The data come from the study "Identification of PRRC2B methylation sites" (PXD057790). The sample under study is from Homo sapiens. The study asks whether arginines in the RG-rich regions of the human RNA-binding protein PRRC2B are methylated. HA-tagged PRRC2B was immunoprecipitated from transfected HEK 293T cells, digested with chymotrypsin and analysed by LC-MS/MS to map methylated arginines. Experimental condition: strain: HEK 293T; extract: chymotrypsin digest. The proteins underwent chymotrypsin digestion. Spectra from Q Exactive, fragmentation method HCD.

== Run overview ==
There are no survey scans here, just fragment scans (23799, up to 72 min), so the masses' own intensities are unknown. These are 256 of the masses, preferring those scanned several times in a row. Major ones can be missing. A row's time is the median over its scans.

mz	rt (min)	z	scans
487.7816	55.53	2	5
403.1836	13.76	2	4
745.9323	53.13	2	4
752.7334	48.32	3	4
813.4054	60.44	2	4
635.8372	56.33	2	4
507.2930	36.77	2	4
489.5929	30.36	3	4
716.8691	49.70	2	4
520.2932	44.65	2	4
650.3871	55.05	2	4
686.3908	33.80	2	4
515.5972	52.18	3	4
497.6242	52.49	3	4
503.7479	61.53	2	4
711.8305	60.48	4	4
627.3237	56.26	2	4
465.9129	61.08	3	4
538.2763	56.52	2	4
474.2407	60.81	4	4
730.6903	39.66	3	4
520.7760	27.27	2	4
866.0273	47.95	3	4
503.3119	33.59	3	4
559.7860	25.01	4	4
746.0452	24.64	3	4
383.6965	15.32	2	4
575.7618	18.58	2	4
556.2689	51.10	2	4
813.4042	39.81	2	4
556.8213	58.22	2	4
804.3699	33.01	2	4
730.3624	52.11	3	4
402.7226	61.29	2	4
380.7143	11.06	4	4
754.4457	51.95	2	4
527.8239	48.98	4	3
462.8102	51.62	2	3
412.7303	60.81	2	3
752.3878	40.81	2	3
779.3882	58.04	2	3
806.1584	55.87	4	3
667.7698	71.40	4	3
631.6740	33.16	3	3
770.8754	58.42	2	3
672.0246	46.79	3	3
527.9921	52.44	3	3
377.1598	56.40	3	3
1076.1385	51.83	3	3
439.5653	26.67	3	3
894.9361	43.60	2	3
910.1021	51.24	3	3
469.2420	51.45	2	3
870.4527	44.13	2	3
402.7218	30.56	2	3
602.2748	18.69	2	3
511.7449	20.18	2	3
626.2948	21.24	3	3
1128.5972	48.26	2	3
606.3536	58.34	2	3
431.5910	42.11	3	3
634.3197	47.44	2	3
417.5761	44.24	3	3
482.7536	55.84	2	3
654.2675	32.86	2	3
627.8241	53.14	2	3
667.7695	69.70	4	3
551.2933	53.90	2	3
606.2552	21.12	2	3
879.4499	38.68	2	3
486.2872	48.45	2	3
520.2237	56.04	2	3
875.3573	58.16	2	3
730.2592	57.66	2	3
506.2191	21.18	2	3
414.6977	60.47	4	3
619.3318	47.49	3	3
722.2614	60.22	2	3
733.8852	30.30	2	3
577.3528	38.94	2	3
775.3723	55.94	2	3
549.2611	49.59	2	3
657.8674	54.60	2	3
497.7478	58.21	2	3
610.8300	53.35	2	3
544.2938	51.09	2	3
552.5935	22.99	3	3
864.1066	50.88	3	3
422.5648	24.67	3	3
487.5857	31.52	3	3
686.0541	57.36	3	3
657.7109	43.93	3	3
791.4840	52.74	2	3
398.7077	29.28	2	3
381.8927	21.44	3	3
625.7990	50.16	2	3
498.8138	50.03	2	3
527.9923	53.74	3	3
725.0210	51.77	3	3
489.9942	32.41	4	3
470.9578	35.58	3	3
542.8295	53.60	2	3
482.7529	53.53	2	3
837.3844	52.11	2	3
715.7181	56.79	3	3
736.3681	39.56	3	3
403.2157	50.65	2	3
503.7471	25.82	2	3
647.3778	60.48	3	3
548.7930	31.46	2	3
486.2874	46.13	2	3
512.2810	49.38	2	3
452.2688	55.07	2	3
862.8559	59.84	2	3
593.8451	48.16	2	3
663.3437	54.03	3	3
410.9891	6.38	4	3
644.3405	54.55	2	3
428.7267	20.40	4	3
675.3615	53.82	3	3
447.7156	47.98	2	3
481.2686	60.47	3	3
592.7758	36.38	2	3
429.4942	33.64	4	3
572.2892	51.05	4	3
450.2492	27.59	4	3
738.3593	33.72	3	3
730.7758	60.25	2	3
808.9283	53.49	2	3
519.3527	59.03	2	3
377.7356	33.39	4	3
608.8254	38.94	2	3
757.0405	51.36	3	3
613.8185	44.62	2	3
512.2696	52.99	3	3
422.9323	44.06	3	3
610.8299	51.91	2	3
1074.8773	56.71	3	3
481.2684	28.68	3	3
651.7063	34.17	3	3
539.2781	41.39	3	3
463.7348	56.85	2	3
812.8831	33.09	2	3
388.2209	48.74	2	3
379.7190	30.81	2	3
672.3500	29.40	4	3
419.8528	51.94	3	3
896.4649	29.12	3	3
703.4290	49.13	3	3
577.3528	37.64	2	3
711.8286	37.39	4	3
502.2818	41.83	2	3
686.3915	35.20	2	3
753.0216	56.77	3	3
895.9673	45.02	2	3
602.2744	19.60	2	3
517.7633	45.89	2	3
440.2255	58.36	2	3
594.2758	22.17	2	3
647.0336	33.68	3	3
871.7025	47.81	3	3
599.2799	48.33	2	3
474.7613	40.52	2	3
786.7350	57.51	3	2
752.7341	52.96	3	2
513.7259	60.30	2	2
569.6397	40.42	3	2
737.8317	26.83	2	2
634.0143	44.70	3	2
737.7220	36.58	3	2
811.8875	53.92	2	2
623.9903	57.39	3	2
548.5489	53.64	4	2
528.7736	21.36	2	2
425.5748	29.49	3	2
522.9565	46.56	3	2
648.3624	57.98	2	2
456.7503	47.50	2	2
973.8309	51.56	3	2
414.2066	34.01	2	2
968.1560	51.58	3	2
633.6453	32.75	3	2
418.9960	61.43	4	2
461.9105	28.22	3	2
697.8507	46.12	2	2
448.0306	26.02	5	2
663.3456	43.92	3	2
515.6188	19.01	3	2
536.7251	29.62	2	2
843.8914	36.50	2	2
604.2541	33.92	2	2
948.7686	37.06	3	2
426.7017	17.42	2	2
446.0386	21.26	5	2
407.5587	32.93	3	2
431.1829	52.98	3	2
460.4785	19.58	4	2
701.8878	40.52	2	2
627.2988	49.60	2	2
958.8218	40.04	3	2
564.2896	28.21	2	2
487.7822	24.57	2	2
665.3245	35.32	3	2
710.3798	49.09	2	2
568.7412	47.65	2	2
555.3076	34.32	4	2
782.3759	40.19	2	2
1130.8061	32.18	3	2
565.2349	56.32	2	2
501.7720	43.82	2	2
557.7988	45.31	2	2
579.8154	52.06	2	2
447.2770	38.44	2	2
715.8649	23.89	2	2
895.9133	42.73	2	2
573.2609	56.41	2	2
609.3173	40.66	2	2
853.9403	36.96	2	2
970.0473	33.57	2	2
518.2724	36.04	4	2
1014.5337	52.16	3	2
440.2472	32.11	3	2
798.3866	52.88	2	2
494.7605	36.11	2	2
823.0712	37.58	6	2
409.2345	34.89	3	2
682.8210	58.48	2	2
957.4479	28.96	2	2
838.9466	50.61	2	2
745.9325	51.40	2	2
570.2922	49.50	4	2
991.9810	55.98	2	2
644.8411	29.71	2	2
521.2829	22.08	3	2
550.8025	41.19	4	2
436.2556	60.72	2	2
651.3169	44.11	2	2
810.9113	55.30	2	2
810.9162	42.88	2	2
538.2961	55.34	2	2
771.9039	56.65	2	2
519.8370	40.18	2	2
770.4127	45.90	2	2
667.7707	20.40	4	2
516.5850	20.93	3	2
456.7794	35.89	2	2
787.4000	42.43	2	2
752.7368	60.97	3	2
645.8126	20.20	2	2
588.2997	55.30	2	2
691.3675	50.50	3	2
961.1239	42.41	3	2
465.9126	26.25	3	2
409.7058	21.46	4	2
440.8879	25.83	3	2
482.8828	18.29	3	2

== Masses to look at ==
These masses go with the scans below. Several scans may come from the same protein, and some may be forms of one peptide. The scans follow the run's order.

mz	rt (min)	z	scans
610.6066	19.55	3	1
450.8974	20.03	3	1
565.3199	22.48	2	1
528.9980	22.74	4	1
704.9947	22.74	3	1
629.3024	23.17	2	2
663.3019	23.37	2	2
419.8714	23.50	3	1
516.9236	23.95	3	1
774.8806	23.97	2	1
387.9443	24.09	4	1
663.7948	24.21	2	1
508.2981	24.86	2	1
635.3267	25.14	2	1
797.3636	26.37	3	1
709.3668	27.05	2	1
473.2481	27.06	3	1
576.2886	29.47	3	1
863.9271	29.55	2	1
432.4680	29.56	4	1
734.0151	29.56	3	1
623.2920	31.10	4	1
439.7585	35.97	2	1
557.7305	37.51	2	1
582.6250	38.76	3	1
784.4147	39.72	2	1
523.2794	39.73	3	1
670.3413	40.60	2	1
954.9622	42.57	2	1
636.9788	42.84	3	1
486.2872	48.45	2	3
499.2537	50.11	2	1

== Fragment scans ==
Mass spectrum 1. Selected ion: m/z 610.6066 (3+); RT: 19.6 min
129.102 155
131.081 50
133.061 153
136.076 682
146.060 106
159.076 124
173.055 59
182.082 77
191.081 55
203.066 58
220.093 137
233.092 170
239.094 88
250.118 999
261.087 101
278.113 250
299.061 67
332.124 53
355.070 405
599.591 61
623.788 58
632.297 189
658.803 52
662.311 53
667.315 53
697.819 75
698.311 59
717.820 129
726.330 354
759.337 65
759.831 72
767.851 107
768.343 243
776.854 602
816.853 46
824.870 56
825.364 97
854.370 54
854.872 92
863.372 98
Proposed peptide: NYTGMGNSTNKKDAQSN - 0.90
Source protein: ATP-dependent RNA helicase A (DHX9, Q08211)
Identified fragments:
  250.118 a2
  136.076 imm Y
  776.854 y15^2
  726.330 y14^2
  278.113 b2
  768.343 y15-NH3^2
  632.297 y12^2
  133.061 y1
  220.093 y2
  717.820 y14-NH3^2
  159.076 int TG
  767.851 y15-H2O^2
  261.087 b2-NH3
  697.819 y13^2
  203.066 y2-NH3
  623.788 y12-NH3^2
  662.311 y6
  131.081 int TG-CO

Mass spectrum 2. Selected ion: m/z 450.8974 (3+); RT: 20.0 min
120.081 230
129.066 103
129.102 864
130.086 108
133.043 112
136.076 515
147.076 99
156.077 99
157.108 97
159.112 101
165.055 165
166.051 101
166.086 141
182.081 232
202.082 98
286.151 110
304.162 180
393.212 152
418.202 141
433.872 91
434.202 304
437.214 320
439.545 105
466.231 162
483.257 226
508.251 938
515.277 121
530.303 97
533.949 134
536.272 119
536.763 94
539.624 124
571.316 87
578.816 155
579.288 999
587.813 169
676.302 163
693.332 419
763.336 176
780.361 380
Proposed peptide: KKDAQSNAARDF - 0.99
Source protein: ATP-dependent RNA helicase A (DHX9, Q08211)
Identified fragments:
  579.288 y5
  508.251 y4
  129.102 b2^2
  693.332 y6
  780.361 y7
  437.214 y3
  120.081 imm F
  763.336 y7-NH3
  676.302 y6-NH3
  166.086 y1
  202.082 int SN
  571.316 b5

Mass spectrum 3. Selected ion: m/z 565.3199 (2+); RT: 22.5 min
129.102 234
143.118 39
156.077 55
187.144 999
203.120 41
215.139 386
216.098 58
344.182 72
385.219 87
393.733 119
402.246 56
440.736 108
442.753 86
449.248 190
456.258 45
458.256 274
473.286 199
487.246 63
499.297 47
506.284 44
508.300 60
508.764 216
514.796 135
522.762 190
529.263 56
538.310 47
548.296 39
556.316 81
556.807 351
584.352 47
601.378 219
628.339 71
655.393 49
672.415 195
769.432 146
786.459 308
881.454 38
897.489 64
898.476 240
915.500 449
Proposed peptide: TLENAKARLN - 0.99
Source protein: ATP-dependent RNA helicase A (DHX9, Q08211)
Identified fragments:
  187.144 a2
  915.500 y8
  215.139 b2
  556.807 p-NH3^2
  786.459 y7
  458.256 y8^2
  898.476 y8-NH3
  601.378 y5
  473.286 y4
  672.415 y6
  449.248 y8-H2O^2
  769.432 y7-NH3
  514.796 y9^2
  393.733 y7^2
  385.219 y3-NH3
  442.753 b8^2
  556.316 p-H2O^2
  344.182 b3
  897.489 y8-H2O
  402.246 y3
  529.263 b5
  655.393 y6-NH3
  499.297 b9^2
  584.352 y5-NH3
  456.258 y4-NH3
  506.284 y9-NH3^2

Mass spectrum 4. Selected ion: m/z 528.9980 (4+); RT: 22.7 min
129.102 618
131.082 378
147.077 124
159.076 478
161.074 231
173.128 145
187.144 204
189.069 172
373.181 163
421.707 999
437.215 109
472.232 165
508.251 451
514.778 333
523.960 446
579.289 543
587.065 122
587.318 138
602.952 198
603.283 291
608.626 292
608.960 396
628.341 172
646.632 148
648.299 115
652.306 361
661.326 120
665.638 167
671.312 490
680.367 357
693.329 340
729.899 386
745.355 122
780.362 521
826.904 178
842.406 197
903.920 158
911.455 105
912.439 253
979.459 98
Relative to scan 2, this peptide measures about 762.29 Da heavier. Shared peaks include scan 2's y3, y4, y5, y6 and y7.
Proposed peptide: TGMGNSTNKKDAQSNAARDF - 0.99
Source protein: ATP-dependent RNA helicase A (DHX9, Q08211)
Identified fragments:
  579.289 y5
  780.362 y7
  671.312 y19^3
  159.076 b2
  508.251 y4
  608.960 y17^3 13C
  131.082 a2
  652.306 y18^3
  693.329 y6
  608.626 y17^3
  603.283 b12^2
  912.439 y17^2
  161.074 int GM-CO
  826.904 y15^2
  189.069 int GM
  903.920 y17-NH3^2
  437.215 y3
  979.459 y9

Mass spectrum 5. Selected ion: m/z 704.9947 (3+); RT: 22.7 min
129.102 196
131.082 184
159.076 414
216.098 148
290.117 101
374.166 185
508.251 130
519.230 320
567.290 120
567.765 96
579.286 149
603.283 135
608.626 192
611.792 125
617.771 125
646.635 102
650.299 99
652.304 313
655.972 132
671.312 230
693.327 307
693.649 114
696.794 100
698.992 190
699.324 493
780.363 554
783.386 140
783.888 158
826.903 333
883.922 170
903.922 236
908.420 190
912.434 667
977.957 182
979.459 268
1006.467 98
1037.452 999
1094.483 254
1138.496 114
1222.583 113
The same neutral mass as scan 4, at another charge and at about the same time. Shared peaks include scan 4's y6, y7, y9, y15^2, y17^2, y17^3, y18^3 and y19^3.
Proposed peptide: TGMGNSTNKKDAQSNAARDF - 0.99
Source protein: ATP-dependent RNA helicase A (DHX9, Q08211)
Identified fragments:
  912.434 y17^2
  780.363 y7
  699.324 p-NH3^3
  159.076 b2
  826.903 y15^2
  652.304 y18^3
  693.327 y6
  979.459 y9
  1094.483 y10
  903.922 y17-NH3^2
  671.312 y19^3
  608.626 y17^3
  698.992 p-H2O^3
  908.420 y8
  131.082 a2
  977.957 y18^2
  883.922 y16^2
  783.888 y14^2 13C
  579.286 y5
  216.098 int TN
  783.386 y14^2
  603.283 b12^2
  508.251 y4
  611.792 y11^2
  1222.583 y11
  290.117 b3
  1006.467 y19^2
  567.765 b11^2

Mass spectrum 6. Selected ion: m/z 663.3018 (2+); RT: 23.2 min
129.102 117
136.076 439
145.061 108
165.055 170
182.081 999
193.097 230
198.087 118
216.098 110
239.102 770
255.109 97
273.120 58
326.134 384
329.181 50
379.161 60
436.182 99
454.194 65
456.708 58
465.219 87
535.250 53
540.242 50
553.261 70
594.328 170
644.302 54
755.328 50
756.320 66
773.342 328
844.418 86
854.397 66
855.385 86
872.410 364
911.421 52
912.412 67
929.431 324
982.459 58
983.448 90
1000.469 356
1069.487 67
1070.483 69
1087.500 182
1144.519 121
Proposed peptide: KAENNSEVGASGY - 0.99
Source protein: ATP-dependent RNA helicase A (DHX9, Q08211)
Identified fragments:
  182.081 y1
  239.102 y2
  136.076 imm Y
  326.134 y3
  872.410 b8
  1000.469 b10
  773.342 b7
  929.431 b9
  1087.500 b11
  1144.519 b12
  198.087 int GAS-H2O
  216.098 int GAS
  145.061 int SG
  436.182 y5-H2O
  983.448 b10-NH3
  465.219 b9^2
  855.385 b8-NH3
  844.418 a8
  553.261 y6
  1070.483 b11-NH3
  1069.487 b11-H2O
  912.412 b9-NH3
  756.320 b7-NH3
  854.397 b8-H2O
  454.194 y5
  379.161 y4-H2O
  456.708 b9-NH3^2
  273.120 int GASG
  982.459 b10-H2O
  644.302 b6
  535.250 y6-H2O
  911.421 b9-H2O
  540.242 b5-NH3
  329.181 b3
  755.328 b7-H2O

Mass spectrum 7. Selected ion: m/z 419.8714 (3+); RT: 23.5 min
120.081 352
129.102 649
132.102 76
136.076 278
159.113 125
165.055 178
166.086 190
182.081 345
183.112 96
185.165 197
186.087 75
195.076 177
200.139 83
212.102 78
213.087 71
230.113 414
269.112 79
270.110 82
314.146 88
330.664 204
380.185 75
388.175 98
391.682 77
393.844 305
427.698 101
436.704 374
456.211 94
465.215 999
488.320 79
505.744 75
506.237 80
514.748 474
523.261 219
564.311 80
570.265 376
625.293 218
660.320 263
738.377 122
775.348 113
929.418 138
Proposed peptide: TQVGPDHNRSF - 0.99
Source protein: ATP-dependent RNA helicase A (DHX9, Q08211)
Identified fragments:
  465.215 y8^2
  514.748 y9^2
  230.113 b2
  570.265 y10-NH3^2
  436.704 y7^2
  120.081 imm F
  660.320 y5
  523.261 y4
  330.664 y5^2
  166.086 y1
  929.418 y8
  775.348 y6
  427.698 y7-H2O^2
  388.175 y6^2
  456.211 y8-H2O^2
  270.110 int GPD
  506.237 y4-NH3
  212.102 b2-H2O
  505.744 y9-H2O^2
  213.087 b2-NH3

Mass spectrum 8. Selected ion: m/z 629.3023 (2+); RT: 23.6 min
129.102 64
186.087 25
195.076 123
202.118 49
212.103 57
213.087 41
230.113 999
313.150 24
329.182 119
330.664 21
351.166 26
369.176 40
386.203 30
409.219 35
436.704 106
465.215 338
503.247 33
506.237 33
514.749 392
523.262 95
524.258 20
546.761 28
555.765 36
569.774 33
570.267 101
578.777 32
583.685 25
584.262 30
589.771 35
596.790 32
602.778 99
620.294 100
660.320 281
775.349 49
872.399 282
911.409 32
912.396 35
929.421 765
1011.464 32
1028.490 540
The same neutral mass as scan 7, in a different charge state and at about the same time. Recurring here: scan 7's y4, y5, y5^2, y6, y7^2, y8, y8^2 and y9^2.
Proposed peptide: TQVGPDHNRSF - 0.99
Source protein: ATP-dependent RNA helicase A (DHX9, Q08211)
Identified fragments:
  230.113 b2
  929.421 y8
  1028.490 y9
  514.749 y9^2
  465.215 y8^2
  872.399 y7
  660.320 y5
  329.182 b3
  436.704 y7^2
  570.267 y10-NH3^2
  620.294 p-H2O^2
  523.262 y4
  212.103 b2-H2O
  202.118 a2
  775.349 y6
  213.087 b2-NH3
  369.176 b4-NH3
  409.219 y3
  912.396 y8-NH3
  503.247 b9^2
  506.237 y4-NH3
  569.774 y10-H2O^2
  578.777 y10^2
  911.409 y8-H2O
  1011.464 y9-NH3
  386.203 b4
  546.761 b10^2
  330.664 y5^2

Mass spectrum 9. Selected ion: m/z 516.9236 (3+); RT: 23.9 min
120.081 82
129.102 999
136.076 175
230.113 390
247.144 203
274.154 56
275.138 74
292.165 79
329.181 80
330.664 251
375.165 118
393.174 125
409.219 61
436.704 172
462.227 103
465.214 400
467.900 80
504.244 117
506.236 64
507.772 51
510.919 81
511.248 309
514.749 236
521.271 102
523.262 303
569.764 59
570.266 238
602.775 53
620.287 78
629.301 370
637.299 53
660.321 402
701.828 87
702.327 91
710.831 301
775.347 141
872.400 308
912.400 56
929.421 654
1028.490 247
Compared with scan 7, the neutral mass is about 291.16 Da heavier. The peaks in common include that scan's y4, y5, y5^2, y6, y7^2, y8, y8^2 and y9^2. Shifted by that mass: that scan's b2 to 521.271 (b4 here).
Proposed peptide: KYTQVGPDHNRSF - 0.99
Source protein: ATP-dependent RNA helicase A (DHX9, Q08211)
Identified fragments:
  929.421 y8
  660.321 y5
  465.214 y8^2
  230.113 int TQ
  629.301 y11^2
  511.248 p-NH3^3
  872.400 y7
  523.262 y4
  710.831 y12^2
  330.664 y5^2
  1028.490 y9
  570.266 y10-NH3^2
  514.749 y9^2
  136.076 imm Y
  436.704 y7^2
  775.347 y6
  393.174 int YTQ
  375.165 int YTQ-H2O
  504.244 b4-NH3
  521.271 b4
  702.327 y12-H2O^2 13C
  701.828 y12-H2O^2
  120.081 imm F
  510.919 p-H2O^3
  329.181 int TQV
  292.165 b2
  620.287 int PDHNR
  275.138 b2-NH3
  506.236 y4-NH3
  409.219 y3
  912.400 y8-NH3
  274.154 b2-H2O

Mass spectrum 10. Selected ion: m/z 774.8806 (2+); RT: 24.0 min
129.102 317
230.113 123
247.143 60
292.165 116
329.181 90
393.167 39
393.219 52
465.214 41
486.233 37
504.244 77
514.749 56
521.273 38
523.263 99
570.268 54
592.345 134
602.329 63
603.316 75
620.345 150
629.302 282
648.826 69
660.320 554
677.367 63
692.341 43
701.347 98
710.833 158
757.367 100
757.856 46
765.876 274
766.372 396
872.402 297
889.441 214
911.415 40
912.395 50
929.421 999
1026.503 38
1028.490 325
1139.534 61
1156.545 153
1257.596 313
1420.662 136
Same neutral mass as scan 9, at another charge and at about the same time. The peaks in common include that scan's y5, y7, y8, y8^2, y9, y9^2, y11^2 and y12^2.
Proposed peptide: KYTQVGPDHNRSF - 0.99
Source protein: ATP-dependent RNA helicase A (DHX9, Q08211)
Identified fragments:
  929.421 y8
  660.320 y5
  766.372 p-NH3^2
  1028.490 y9
  1257.596 y11
  872.402 y7
  629.302 y11^2
  765.876 p-H2O^2
  889.441 b8
  710.833 y12^2
  1156.545 y10
  620.345 b5
  1420.662 y12
  592.345 a5
  230.113 int TQ
  292.165 b2
  523.263 y4
  329.181 int TQV
  504.244 b4-NH3
  603.316 b5-NH3
  648.826 b11^2
  602.329 b5-H2O
  677.367 b6
  514.749 y9^2
  570.268 y10-NH3^2
  912.395 y8-NH3
  692.341 b12^2
  465.214 y8^2
  911.415 y8-H2O
  1026.503 b9
  521.273 b4

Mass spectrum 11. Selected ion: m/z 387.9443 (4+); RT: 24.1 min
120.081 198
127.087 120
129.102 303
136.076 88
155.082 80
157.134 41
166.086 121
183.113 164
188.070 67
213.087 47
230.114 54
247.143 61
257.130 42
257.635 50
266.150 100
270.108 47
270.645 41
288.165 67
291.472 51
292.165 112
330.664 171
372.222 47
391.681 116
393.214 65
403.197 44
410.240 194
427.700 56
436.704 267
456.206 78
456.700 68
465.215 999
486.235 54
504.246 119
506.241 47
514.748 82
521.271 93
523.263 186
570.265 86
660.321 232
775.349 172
Same neutral mass as scan 9, in a different charge state and at about the same time. Shared peaks include scan 9's b4, y4, y5, y5^2, y6, y7^2, y8^2 and y9^2.
Proposed peptide: KYTQVGPDHNRSF - 0.99
Source protein: ATP-dependent RNA helicase A (DHX9, Q08211)
Identified fragments:
  465.215 y8^2
  436.704 y7^2
  660.321 y5
  120.081 imm F
  523.263 y4
  775.349 y6
  330.664 y5^2
  166.086 y1
  127.087 int GP-CO
  504.246 b4-NH3
  292.165 b2
  521.271 b4
  136.076 imm Y
  570.265 y10-NH3^2
  514.748 y9^2
  155.082 int GP
  456.206 y8-H2O^2
  456.700 y8-NH3^2
  393.214 b3
  427.700 y7-H2O^2
  230.114 int TQ
  291.472 y7^3
  270.108 int GPD
  506.241 y4-NH3
  213.087 int PD

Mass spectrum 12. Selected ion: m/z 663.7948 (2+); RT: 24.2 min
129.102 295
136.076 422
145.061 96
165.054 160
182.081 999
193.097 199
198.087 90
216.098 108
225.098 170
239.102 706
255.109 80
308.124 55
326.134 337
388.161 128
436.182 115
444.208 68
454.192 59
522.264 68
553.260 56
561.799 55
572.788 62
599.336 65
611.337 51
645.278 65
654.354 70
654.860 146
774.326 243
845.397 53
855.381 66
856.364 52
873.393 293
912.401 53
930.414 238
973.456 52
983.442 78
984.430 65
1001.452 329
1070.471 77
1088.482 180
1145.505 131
Compared with scan 6, this peptide measures about 0.99 Da heavier. The peaks in common include scan 6's y1, y2, y3, y5 and y6. Shifted by that mass: scan 6's b6 to 645.278, b7 to 774.326, b8 to 873.393, b9 to 930.414, b10 to 1001.452.
Proposed peptide: KAEN[Deamidated]NSEVGASGY - 0.90 / KAENN[Deamidated]SEVGASGY - 0.05
Positional isomers that this scan does not fully resolve.
Source protein: ATP-dependent RNA helicase A (DHX9, Q08211)
Identified fragments for the leading candidate:
  182.081 y1
  239.102 y2
  136.076 imm Y
  326.134 y3
  1001.452 b10
  873.393 b8
  774.326 b7
  930.414 b9
  1088.482 b11
  1145.505 b12
  436.182 y5-H2O
  216.098 int GAS
  145.061 int SG
  198.087 int GAS-H2O
  983.442 b10-H2O
  1070.471 b11-H2O
  444.208 b4
  855.381 b8-H2O
  984.430 b10-NH3
  645.278 b6
  454.192 y5
  553.260 y6
  308.124 y3-H2O
  912.401 b9-H2O
  845.397 a8
  856.364 b8-NH3
  973.456 a10

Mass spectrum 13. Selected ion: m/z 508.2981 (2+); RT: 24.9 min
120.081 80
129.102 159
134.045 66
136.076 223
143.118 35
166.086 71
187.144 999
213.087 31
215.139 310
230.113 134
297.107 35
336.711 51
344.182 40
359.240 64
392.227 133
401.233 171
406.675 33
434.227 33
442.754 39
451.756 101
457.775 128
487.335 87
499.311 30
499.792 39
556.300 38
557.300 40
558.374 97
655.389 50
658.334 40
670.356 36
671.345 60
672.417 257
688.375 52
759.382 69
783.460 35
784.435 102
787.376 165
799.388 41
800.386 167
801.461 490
Compared with scan 3, this peptide measures about 114.04 Da lighter. Shared peaks include that scan's b2, b3 and b8^2. Shifted by that mass, divided by the ion's charge: scan 3's y4 to 359.240 (y3 here), y5 to 487.335 (y4 here), y6 to 558.374 (y5 here), y7 to 672.417 (y6 here), y7^2 to 336.711 (y6^2 here).
Proposed peptide: TLENAKARL - 0.99
Source protein: ATP-dependent RNA helicase A (DHX9, Q08211)
Identified fragments:
  187.144 a2
  801.461 y7
  215.139 b2
  672.417 y6
  401.233 y7^2
  392.227 y7-H2O^2
  457.775 y8^2
  784.435 y7-NH3
  558.374 y5
  487.335 y4
  359.240 y3
  336.711 y6^2
  655.389 y6-NH3
  344.182 b3
  442.754 b8^2

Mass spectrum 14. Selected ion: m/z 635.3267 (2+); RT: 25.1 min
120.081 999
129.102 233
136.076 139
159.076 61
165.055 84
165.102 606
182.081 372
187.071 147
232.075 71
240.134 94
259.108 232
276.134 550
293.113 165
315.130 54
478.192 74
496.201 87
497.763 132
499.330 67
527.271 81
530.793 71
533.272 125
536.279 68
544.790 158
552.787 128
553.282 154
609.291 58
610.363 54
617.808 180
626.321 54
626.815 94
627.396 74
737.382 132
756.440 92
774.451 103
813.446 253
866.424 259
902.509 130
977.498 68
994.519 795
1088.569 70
Proposed peptide: FQKEKIQGEY - 0.99
Source protein: ATP-dependent RNA helicase A (DHX9, Q08211)
Identified fragments:
  120.081 imm F
  994.519 y8
  276.134 b2
  182.081 y1
  866.424 y7
  259.108 b2-NH3
  293.113 y2-H2O
  544.790 b9^2
  553.282 y9-NH3^2
  187.071 int GE
  136.076 imm Y
  497.763 y8^2
  737.382 y6
  902.509 b7
  552.787 y9-H2O^2
  533.272 b4
  774.451 b6
  626.815 p-NH3^2
  756.440 b6-H2O
  496.201 y4
  478.192 y4-H2O
  1088.569 b9
  977.498 y8-NH3
  536.279 b9-NH3^2
  159.076 int GE-CO
  609.291 y5
  315.130 int QGE
  626.321 p-H2O^2

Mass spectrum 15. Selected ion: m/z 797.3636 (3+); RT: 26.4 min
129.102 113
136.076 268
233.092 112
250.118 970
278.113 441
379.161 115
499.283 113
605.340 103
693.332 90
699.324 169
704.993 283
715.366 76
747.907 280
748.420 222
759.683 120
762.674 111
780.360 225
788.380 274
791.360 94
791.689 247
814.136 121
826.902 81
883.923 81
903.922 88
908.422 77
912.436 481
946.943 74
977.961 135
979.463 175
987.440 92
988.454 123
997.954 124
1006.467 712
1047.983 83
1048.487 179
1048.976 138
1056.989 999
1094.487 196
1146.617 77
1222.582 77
Against scan 4, this peptide measures about 277.11 Da heavier. The peaks in common include scan 4's y6, y7, y9, y15^2 and y17^2.
Proposed peptide: NYTGMGNSTNKKDAQSNAARDF - 0.99
Source protein: ATP-dependent RNA helicase A (DHX9, Q08211)
Identified fragments:
  1056.989 y20^2
  250.118 a2
  1006.467 y19^2
  912.436 y17^2
  278.113 b2
  704.993 y20^3
  136.076 imm Y
  791.689 p-NH3^3
  780.360 y7
  1094.487 y10
  1048.487 y20-H2O^2 13C
  979.463 y9
  977.961 y18^2
  997.954 y19-NH3^2
  379.161 b3
  791.360 p-H2O^3
  693.332 y6
  903.922 y17-NH3^2
  1047.983 y20-H2O^2
  883.923 y16^2
  826.902 y15^2
  908.422 y8
  1222.582 y11

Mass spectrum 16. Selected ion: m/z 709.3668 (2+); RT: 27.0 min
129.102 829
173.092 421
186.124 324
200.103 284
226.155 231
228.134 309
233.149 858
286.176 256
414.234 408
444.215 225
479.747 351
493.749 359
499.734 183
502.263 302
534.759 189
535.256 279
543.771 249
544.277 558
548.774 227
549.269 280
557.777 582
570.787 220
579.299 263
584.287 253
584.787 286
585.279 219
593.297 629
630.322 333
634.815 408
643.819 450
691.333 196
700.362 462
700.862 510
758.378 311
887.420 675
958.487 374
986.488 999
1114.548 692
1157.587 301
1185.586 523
Proposed peptide: SRKEEQEVQATL - 0.99
Source protein: ATP-dependent RNA helicase A (DHX9, Q08211)
Identified fragments:
  986.488 b8
  233.149 y2
  1114.548 b9
  887.420 b7
  593.297 b10^2
  557.777 b9^2
  1185.586 b10
  700.862 p-H2O^2 13C
  700.362 p-H2O^2
  643.819 b11^2
  173.092 int AT
  414.234 y4-H2O
  634.815 b11-H2O^2
  493.749 b8^2
  630.322 b5
  758.378 b6
  228.134 int VQ
  1157.587 a10
  584.787 b10-NH3^2
  200.103 int QA
  549.269 b9-NH3^2
  286.176 y3-H2O
  584.287 b10-H2O^2
  548.774 b9-H2O^2
  444.215 b7^2

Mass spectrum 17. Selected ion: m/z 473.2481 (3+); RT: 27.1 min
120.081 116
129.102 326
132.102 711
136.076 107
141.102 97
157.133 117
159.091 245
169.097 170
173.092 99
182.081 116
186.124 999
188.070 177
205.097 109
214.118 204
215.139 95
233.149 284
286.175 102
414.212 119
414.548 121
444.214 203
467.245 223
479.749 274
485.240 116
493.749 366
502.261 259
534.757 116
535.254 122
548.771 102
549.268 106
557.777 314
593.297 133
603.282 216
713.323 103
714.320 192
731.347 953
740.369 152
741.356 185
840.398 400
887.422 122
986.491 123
Same neutral mass as scan 16, in a different charge state and at about the same time. Recurring here: that scan's b7, b7^2, b8, b8^2, b9^2, b10^2 and y2.
Proposed peptide: SRKEEQEVQATL - 0.90
Source protein: ATP-dependent RNA helicase A (DHX9, Q08211)
Identified fragments:
  132.102 y1
  493.749 b8^2
  557.777 b9^2
  233.149 y2
  467.245 p-H2O^3
  444.214 b7^2
  741.356 b6-NH3
  740.369 b6-H2O
  593.297 b10^2
  986.491 b8
  887.422 b7
  485.240 b8-NH3^2
  549.268 b9-NH3^2
  286.175 y3-H2O
  548.771 b9-H2O^2
  215.139 y2-H2O

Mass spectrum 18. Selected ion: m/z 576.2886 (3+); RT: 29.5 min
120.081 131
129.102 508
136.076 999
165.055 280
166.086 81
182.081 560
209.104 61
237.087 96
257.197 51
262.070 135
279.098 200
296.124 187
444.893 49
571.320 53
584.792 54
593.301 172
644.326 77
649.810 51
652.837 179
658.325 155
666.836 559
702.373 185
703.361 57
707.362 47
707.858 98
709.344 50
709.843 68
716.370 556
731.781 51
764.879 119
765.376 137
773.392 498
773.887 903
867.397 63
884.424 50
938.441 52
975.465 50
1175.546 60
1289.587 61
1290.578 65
Against scan 2, this peptide measures about 376.17 Da heavier. Shared peaks include that scan's b2^2 and b5. Moved by the same mass: that scan's y4 to 884.424 (y7 here).
Proposed peptide: KKDAQSNAARDFVNY - 0.99
Source protein: ATP-dependent RNA helicase A (DHX9, Q08211)
Identified fragments:
  136.076 imm Y
  773.887 b14^2 13C
  182.081 y1
  666.836 b12^2
  716.370 b13^2
  129.102 b2^2
  773.392 b14^2
  279.098 y2-NH3
  296.124 y2
  593.301 b11^2
  658.325 b12-NH3^2
  765.376 b14-NH3^2 13C
  120.081 imm F
  764.879 b14-NH3^2
  707.858 b13-NH3^2
  867.397 y7-NH3
  584.792 b11-NH3^2
  571.320 b5
  938.441 y8-NH3
  257.197 b2
  884.424 y7
  707.362 b13-H2O^2

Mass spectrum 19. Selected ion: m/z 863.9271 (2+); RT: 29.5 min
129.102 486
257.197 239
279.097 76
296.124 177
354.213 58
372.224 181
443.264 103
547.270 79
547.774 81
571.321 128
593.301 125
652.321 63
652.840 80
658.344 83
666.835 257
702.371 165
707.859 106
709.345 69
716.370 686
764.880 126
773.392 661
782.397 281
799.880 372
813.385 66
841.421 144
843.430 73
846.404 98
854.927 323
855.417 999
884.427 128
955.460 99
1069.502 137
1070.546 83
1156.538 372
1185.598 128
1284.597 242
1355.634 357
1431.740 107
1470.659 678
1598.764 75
Same neutral mass as scan 18, at another charge and at about the same time. Recurring here: scan 18's b2, b5, b11^2, b12^2, b13^2, b14^2, y2 and y7.
Proposed peptide: KKDAQSNAARDFVNY - 0.99
Source protein: ATP-dependent RNA helicase A (DHX9, Q08211)
Identified fragments:
  855.417 p-NH3^2
  716.370 b13^2
  1470.659 y13
  773.392 b14^2
  799.880 y14^2
  1156.538 y10
  1355.634 y12
  854.927 p-H2O^2
  666.835 b12^2
  1284.597 y11
  257.197 b2
  372.224 b3
  296.124 y2
  1069.502 y9
  884.427 y7
  1185.598 b11
  571.321 b5
  764.880 b14-NH3^2
  593.301 b11^2
  1431.740 b13
  707.859 b13-NH3^2
  443.264 b4
  955.460 y8
  279.097 y2-NH3
  1598.764 y14
  843.430 b8
  813.385 y6
  354.213 b3-H2O

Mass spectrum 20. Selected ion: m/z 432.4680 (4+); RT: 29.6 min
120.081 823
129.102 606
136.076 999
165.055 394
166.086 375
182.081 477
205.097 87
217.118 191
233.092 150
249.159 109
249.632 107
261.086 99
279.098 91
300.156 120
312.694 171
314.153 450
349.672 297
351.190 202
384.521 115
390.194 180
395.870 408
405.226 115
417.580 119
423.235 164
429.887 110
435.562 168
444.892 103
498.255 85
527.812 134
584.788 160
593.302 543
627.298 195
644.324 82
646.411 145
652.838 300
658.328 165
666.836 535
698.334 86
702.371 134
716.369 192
Same neutral mass as scan 18, at another charge and at about the same time. Recurring here: that scan's b2^2, b11^2, b12^2, b13^2 and y1.
Proposed peptide: KKDAQSNAARDFVNY - 0.90
Source protein: ATP-dependent RNA helicase A (DHX9, Q08211)
Identified fragments:
  136.076 imm Y
  120.081 imm F
  129.102 b2^2
  593.302 b11^2
  666.836 b12^2
  182.081 y1
  395.870 b11^3
  716.369 b13^2
  658.328 b12-NH3^2
  584.788 b11-NH3^2
  444.892 b12^3
  279.098 y2-NH3

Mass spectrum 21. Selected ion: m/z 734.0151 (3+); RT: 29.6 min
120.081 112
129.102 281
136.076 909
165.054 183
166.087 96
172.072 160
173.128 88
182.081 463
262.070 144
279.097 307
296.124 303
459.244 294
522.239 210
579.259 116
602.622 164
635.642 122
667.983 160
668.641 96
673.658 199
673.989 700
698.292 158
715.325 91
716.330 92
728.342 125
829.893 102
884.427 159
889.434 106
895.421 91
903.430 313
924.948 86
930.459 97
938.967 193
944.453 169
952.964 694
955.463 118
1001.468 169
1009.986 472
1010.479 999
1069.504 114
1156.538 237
Against scan 18, the neutral mass is about 473.18 Da heavier. Recurring here: scan 18's y1, y2 and y7. Shifted by that mass, divided by the ion's charge: that scan's b11^2 to 829.893 (b16^2 here), b12^2 to 903.430 (b17^2 here), b13^2 to 952.964 (b18^2 here), b14^2 to 1009.986 (b19^2 here).
Proposed peptide: GNSTNKKDAQSNAARDFVNY - 0.90
Source protein: ATP-dependent RNA helicase A (DHX9, Q08211)
Identified fragments:
  1010.479 b19^2 13C
  136.076 imm Y
  952.964 b18^2
  1009.986 b19^2
  182.081 y1
  903.430 b17^2
  279.097 y2-NH3
  296.124 y2
  1156.538 y10
  944.453 b18-NH3^2
  1001.468 b19-NH3^2
  172.072 b2
  884.427 y7
  728.342 p-NH3^3
  955.463 y8
  1069.504 y9
  120.081 imm F
  829.893 b16^2

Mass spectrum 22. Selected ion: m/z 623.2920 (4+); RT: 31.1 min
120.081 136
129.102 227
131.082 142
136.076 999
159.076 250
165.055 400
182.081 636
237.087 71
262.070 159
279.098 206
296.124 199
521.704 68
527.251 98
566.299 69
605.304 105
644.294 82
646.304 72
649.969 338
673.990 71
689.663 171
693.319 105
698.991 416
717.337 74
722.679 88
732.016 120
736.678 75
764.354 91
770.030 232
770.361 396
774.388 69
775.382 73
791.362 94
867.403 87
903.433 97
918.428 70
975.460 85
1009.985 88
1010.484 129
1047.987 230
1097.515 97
Proposed peptide: TGMGNSTNKKDAQSNAARDFVNY at M+1 - 0.60 / something else - 0.40
Source protein: ATP-dependent RNA helicase A (DHX9, Q08211), if the peptide is right
Identified fragments:
  136.076 imm Y
  182.081 y1
  698.991 b20^3
  770.361 b22^3 13C
  649.969 b19^3
  159.076 b2
  770.030 b22^3
  1047.987 b20^2
  279.098 y2-NH3
  296.124 y2
  131.082 a2
  120.081 imm F
  732.016 b21^3
  1097.515 b21^2
  791.362 y14-NH3^2
  867.403 y7-NH3

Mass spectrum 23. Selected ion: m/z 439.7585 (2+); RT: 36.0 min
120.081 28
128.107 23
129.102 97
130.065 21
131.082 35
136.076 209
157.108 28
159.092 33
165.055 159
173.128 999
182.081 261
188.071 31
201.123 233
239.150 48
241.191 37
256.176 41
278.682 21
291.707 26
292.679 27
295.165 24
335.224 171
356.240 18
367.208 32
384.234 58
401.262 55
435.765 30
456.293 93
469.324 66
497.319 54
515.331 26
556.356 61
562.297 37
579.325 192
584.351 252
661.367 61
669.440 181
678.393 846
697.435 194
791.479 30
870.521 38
Proposed peptide: SLVRQLY - 0.99
Source protein: ATP-dependent RNA helicase A (DHX9, Q08211)
Identified fragments:
  173.128 a2
  678.393 y5
  182.081 y1
  584.351 b5
  201.123 b2
  136.076 imm Y
  697.435 b6
  579.325 y4
  669.440 a6
  456.293 b4
  661.367 y5-NH3
  556.356 a5
  384.234 int VRQ
  497.319 int LVRQ
  256.176 int VR
  562.297 y4-NH3
  791.479 y6
  292.679 b5^2
  295.165 y2

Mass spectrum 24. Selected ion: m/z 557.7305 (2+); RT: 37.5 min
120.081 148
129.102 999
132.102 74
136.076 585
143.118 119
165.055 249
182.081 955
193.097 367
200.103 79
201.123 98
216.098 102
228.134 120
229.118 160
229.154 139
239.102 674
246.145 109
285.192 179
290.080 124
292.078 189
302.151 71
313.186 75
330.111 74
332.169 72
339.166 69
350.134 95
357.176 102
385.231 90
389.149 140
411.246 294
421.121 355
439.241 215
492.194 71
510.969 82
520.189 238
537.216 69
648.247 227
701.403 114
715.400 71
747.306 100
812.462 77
Proposed peptide: MC[Carbamidomethyl]EVQVEGY - 0.99
Source protein: ATP-dependent RNA helicase A (DHX9, Q08211)
Identified fragments:
  182.081 y1
  239.102 y2
  136.076 imm Y
  421.121 b3
  520.189 b4
  648.247 b5
  292.078 b2
  229.118 int EV
  389.149 int C[Carbamidomethyl]EV
  290.080 int C[Carbamidomethyl]E
  228.134 int VQ
  357.176 int EVQ
  201.123 int EV-CO
  350.134 y3-H2O
  492.194 a4
  339.166 int EVQ-H2O

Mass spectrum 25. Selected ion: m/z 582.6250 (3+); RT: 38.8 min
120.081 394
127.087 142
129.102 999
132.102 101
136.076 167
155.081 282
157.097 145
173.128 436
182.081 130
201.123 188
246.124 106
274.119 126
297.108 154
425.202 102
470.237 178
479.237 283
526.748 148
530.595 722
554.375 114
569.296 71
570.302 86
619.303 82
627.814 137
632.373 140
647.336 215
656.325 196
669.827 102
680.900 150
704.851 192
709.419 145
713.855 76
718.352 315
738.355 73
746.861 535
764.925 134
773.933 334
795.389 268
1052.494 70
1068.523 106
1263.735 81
Proposed peptide: GVPGPTWDRGANLKDY - 0.99
Source protein: ATP-dependent RNA helicase A (DHX9, Q08211)
Identified fragments:
  129.102 a2
  530.595 y14^3
  746.861 y13^2
  718.352 y12^2
  795.389 y14^2
  136.076 imm Y
  297.108 y2
  157.097 b2
  182.081 y1
  669.827 y11^2
  425.202 y3
  619.303 y10^2
  738.355 y13-NH3^2

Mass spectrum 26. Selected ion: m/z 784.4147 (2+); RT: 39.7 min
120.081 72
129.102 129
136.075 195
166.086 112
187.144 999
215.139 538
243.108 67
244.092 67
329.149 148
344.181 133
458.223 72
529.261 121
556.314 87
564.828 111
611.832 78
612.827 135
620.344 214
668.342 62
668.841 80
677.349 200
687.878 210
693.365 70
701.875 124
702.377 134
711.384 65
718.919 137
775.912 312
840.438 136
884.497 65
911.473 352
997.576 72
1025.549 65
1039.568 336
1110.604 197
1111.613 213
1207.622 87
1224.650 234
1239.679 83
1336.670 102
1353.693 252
Relative to scan 3, the neutral mass is about 438.19 Da heavier. Shared peaks include scan 3's b2, b3 and b5. Shifted by that mass: scan 3's y3 to 840.438 (y6 here), y4 to 911.473 (y7 here), y5 to 1039.568 (y8 here), y6 to 1110.604 (y9 here), y7 to 1224.650 (y10 here).
Proposed peptide: TLENAKARLNQYF - 0.99
Source protein: ATP-dependent RNA helicase A (DHX9, Q08211)
Identified fragments:
  187.144 a2
  215.139 b2
  911.473 y7
  1039.568 y8
  1353.693 y11
  1224.650 y10
  620.344 b11^2
  1111.613 b10
  677.349 y11^2
  1110.604 y9
  136.075 imm Y
  329.149 y2
  840.438 y6
  612.827 y10^2
  702.377 b12^2 13C
  344.181 b3
  701.875 b12^2
  529.261 b5
  166.086 y1
  1336.670 y11-NH3
  1207.622 y10-NH3
  556.314 b10^2
  1239.679 b11
  668.841 y11-NH3^2
  611.832 b11-NH3^2
  458.223 b4
  120.081 imm F
  997.576 b9
  693.365 b12-NH3^2
  243.108 int NQ
  244.092 int EN
  884.497 b8
  668.342 y11-H2O^2

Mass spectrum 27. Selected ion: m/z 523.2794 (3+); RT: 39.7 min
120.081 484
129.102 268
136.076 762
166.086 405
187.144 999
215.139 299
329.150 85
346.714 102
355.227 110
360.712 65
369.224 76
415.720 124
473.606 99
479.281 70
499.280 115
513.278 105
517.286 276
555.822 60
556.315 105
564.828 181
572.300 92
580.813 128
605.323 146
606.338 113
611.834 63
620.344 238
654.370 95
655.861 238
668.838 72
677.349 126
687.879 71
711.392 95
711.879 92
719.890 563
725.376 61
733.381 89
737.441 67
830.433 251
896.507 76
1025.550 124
Same neutral mass as scan 26, in a different charge state and at about the same time. Recurring here: that scan's b2, b10^2, b11^2, y1, y2 and y11^2.
Proposed peptide: TLENAKARLNQYF - 0.90
Source protein: ATP-dependent RNA helicase A (DHX9, Q08211)
Identified fragments:
  187.144 a2
  136.076 imm Y
  120.081 imm F
  166.086 y1
  215.139 b2
  620.344 b11^2
  677.349 y11^2
  556.315 b10^2
  329.150 y2
  668.838 y11-NH3^2
  611.834 b11-NH3^2
  725.376 y12-NH3^2

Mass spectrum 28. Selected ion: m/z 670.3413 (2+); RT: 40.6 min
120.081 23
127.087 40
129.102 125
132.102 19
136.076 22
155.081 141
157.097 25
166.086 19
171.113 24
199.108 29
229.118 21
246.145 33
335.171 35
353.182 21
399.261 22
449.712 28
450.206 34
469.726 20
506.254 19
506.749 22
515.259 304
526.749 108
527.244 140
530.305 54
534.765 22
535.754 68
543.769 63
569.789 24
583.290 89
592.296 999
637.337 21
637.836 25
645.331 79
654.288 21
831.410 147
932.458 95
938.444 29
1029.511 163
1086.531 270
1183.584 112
Relative to scan 25, the neutral mass is about 406.19 Da lighter. The peaks in common include scan 25's b2. Moved by the same mass, divided by the ion's charge: that scan's y12^2 to 515.259 (y9^2 here), y13^2 to 543.769 (y10^2 here), y14^2 to 592.296 (y11^2 here).
Proposed peptide: GVPGPTWDRGANL - 0.99
Source protein: ATP-dependent RNA helicase A (DHX9, Q08211)
Identified fragments:
  592.296 y11^2
  515.259 y9^2
  1086.531 y10
  1029.511 y9
  831.410 y7
  155.081 int PG
  129.102 a2
  1183.584 y11
  932.458 y8
  583.290 y11-H2O^2
  645.331 y6
  543.769 y10^2
  530.305 y5
  127.087 int PG-CO
  246.145 y2
  199.108 int PT
  157.097 b2
  171.113 int PT-CO
  506.749 y9-NH3^2
  534.765 y10-H2O^2
  654.288 int PGPTWD
  353.182 int PGPT
  229.118 y2-NH3
  506.254 y9-H2O^2
  132.102 y1

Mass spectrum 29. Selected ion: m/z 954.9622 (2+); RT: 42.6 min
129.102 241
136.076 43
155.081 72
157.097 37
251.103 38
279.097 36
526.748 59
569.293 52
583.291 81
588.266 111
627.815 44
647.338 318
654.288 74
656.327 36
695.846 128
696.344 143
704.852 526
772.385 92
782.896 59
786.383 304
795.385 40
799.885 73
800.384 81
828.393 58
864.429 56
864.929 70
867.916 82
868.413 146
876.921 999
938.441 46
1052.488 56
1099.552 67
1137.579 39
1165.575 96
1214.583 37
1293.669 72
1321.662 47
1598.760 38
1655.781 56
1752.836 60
Against scan 25, this peptide measures about 163.06 Da heavier. The peaks in common include that scan's b2. Shifted by that mass, divided by the ion's charge: that scan's y3 to 588.266 (y4 here), y12^2 to 799.885 (y13^2 here), y13^2 to 828.393 (y14^2 here), y14^2 to 876.921 (y15^2 here).
Proposed peptide: GVPGPTWDRGANLKDYY - 0.99
Source protein: ATP-dependent RNA helicase A (DHX9, Q08211)
Identified fragments:
  876.921 y15^2
  129.102 a2
  868.413 y7-H2O
  588.266 y4
  867.916 y15-H2O^2
  800.384 y13^2 13C
  654.288 int PGPTWD
  799.885 y13^2
  155.081 int PG
  1293.669 a13
  864.929 b16^2 13C
  1099.552 y9
  1752.836 y15
  782.896 b15^2
  828.393 y14^2
  864.429 b16^2
  1655.781 y14
  1321.662 b13
  136.076 imm Y
  251.103 int DY-CO
  1598.760 y13
  1214.583 y10
  157.097 b2
  279.097 int DY

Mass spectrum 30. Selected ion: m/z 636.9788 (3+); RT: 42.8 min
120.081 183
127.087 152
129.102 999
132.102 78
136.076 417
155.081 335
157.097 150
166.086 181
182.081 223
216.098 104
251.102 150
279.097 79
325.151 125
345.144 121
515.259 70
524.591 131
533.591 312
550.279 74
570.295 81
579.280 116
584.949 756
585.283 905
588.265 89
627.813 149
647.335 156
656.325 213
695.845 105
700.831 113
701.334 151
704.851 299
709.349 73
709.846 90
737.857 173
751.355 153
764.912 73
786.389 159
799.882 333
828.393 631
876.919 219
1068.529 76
The same neutral mass as scan 29, in a different charge state and at about the same time. The peaks in common include that scan's b2, y4, y13^2, y14^2 and y15^2.
Proposed peptide: GVPGPTWDRGANLKDYY - 0.99
Source protein: ATP-dependent RNA helicase A (DHX9, Q08211)
Identified fragments:
  129.102 a2
  585.283 y15^3 13C
  584.949 y15^3
  828.393 y14^2
  136.076 imm Y
  799.882 y13^2
  182.081 y1
  876.919 y15^2
  751.355 y12^2
  701.334 y11^2 13C
  157.097 b2
  345.144 y2
  700.831 y11^2
  588.265 y4
  550.279 y9^2

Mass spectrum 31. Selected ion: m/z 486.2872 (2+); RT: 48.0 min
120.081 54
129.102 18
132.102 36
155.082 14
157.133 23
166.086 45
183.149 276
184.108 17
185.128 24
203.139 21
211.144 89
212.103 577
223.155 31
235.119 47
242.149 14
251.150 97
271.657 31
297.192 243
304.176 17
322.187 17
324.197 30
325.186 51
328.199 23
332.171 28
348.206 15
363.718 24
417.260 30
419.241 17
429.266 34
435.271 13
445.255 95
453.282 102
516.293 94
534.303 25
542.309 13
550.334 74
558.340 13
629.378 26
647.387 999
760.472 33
Proposed peptide: GGPLPPHLAL - 0.99
Source protein: ATP-dependent RNA helicase A (DHX9, Q08211)
Identified fragments:
  647.387 y6
  212.103 b3
  183.149 int PL-CO
  297.192 a4
  453.282 y4
  251.150 int HL
  445.255 int LPPH
  516.293 int PPHLA
  211.144 int PL
  550.334 y5
  325.186 b4
  235.119 int PH
  132.102 y1
  429.266 y8^2
  760.472 y7
  223.155 int HL-CO
  324.197 y6^2
  332.171 int PPH
  185.128 y2-H2O
  203.139 y2
  184.108 a3
  419.241 int PHLA
  322.187 int HLA
  348.206 int PHL
  155.082 int GP
  542.309 int PLPPH
  435.271 y4-H2O

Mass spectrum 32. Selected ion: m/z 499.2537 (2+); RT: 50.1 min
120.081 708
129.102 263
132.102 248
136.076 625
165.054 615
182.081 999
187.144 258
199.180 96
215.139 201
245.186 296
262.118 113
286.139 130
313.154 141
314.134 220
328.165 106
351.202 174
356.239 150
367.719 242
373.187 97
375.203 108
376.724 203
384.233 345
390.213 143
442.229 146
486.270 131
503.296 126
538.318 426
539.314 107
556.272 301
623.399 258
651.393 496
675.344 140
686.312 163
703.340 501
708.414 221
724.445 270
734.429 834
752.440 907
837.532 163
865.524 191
Proposed peptide: [Acetyl]-GDVKNFLY - 0.99
Source protein: ATP-dependent RNA helicase A (DHX9, Q08211)
Identified fragments:
  182.081 y1
  120.081 imm F
  136.076 imm Y
  703.340 b6
  556.272 b5
  314.134 b3
  686.312 b6-NH3
  442.229 b4
  390.213 int KNF
  675.344 a6
  286.139 a3
  503.296 int KNFL
  375.203 int NFL
Looks chimeric with: RNIPGITLL (2+, m/z 498.81): y1 132.102, y2 245.186, b3 384.233, b6 651.393, b7 752.440, b8 865.524

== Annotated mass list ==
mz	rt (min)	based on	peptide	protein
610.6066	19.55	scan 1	NYTGMGNSTNKKDAQSN	DHX9
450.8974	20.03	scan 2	KKDAQSNAARDF	DHX9
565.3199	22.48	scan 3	TLENAKARLN	DHX9
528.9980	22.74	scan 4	TGMGNSTNKKDAQSNAARDF	DHX9
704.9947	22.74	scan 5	TGMGNSTNKKDAQSNAARDF	DHX9
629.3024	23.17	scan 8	TQVGPDHNRSF	DHX9
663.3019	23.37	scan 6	KAENNSEVGASGY	DHX9
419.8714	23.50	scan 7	TQVGPDHNRSF	DHX9
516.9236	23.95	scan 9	KYTQVGPDHNRSF	DHX9
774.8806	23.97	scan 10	KYTQVGPDHNRSF	DHX9
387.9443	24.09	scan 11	KYTQVGPDHNRSF	DHX9
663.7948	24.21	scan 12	KAEN[Deamidated]NSEVGASGY (site uncertain)	DHX9
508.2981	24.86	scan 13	TLENAKARL	DHX9
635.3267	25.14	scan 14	FQKEKIQGEY	DHX9
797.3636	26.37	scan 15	NYTGMGNSTNKKDAQSNAARDF	DHX9
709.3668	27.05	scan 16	SRKEEQEVQATL	DHX9
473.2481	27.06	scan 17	SRKEEQEVQATL	DHX9
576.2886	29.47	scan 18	KKDAQSNAARDFVNY	DHX9
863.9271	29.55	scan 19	KKDAQSNAARDFVNY	DHX9
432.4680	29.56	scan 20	KKDAQSNAARDFVNY	DHX9
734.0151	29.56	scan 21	GNSTNKKDAQSNAARDFVNY	DHX9
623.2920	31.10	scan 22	TGMGNSTNKKDAQSNAARDFVNY at M+1 (uncertain)	DHX9, if the peptide is right
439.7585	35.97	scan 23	SLVRQLY	DHX9
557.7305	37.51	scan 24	MC[Carbamidomethyl]EVQVEGY	DHX9
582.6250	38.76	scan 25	GVPGPTWDRGANLKDY	DHX9
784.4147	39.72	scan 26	TLENAKARLNQYF	DHX9
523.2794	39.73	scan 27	TLENAKARLNQYF	DHX9
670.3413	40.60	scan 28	GVPGPTWDRGANL	DHX9
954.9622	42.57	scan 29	GVPGPTWDRGANLKDYY	DHX9
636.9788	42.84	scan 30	GVPGPTWDRGANLKDYY	DHX9
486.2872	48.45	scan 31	GGPLPPHLAL	DHX9
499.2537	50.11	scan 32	[Acetyl]-GDVKNFLY	DHX9

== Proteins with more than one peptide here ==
- Scans 1, 2, 3, 4, 5, 6, 7, 8, 9, 10, 11, 12, 13, 14, 15, 16, 17, 18, 19, 20, 21, 23, 24, 25, 26, 27, 28, 29, 30, 31 and 32: 21 peptides of ATP-dependent RNA helicase A (DHX9, Q08211). These scans cover residues 2-9, 35-68, 110-161, 177-211 and 245-251 of its 1270 residues. Scan 22 may belong here too.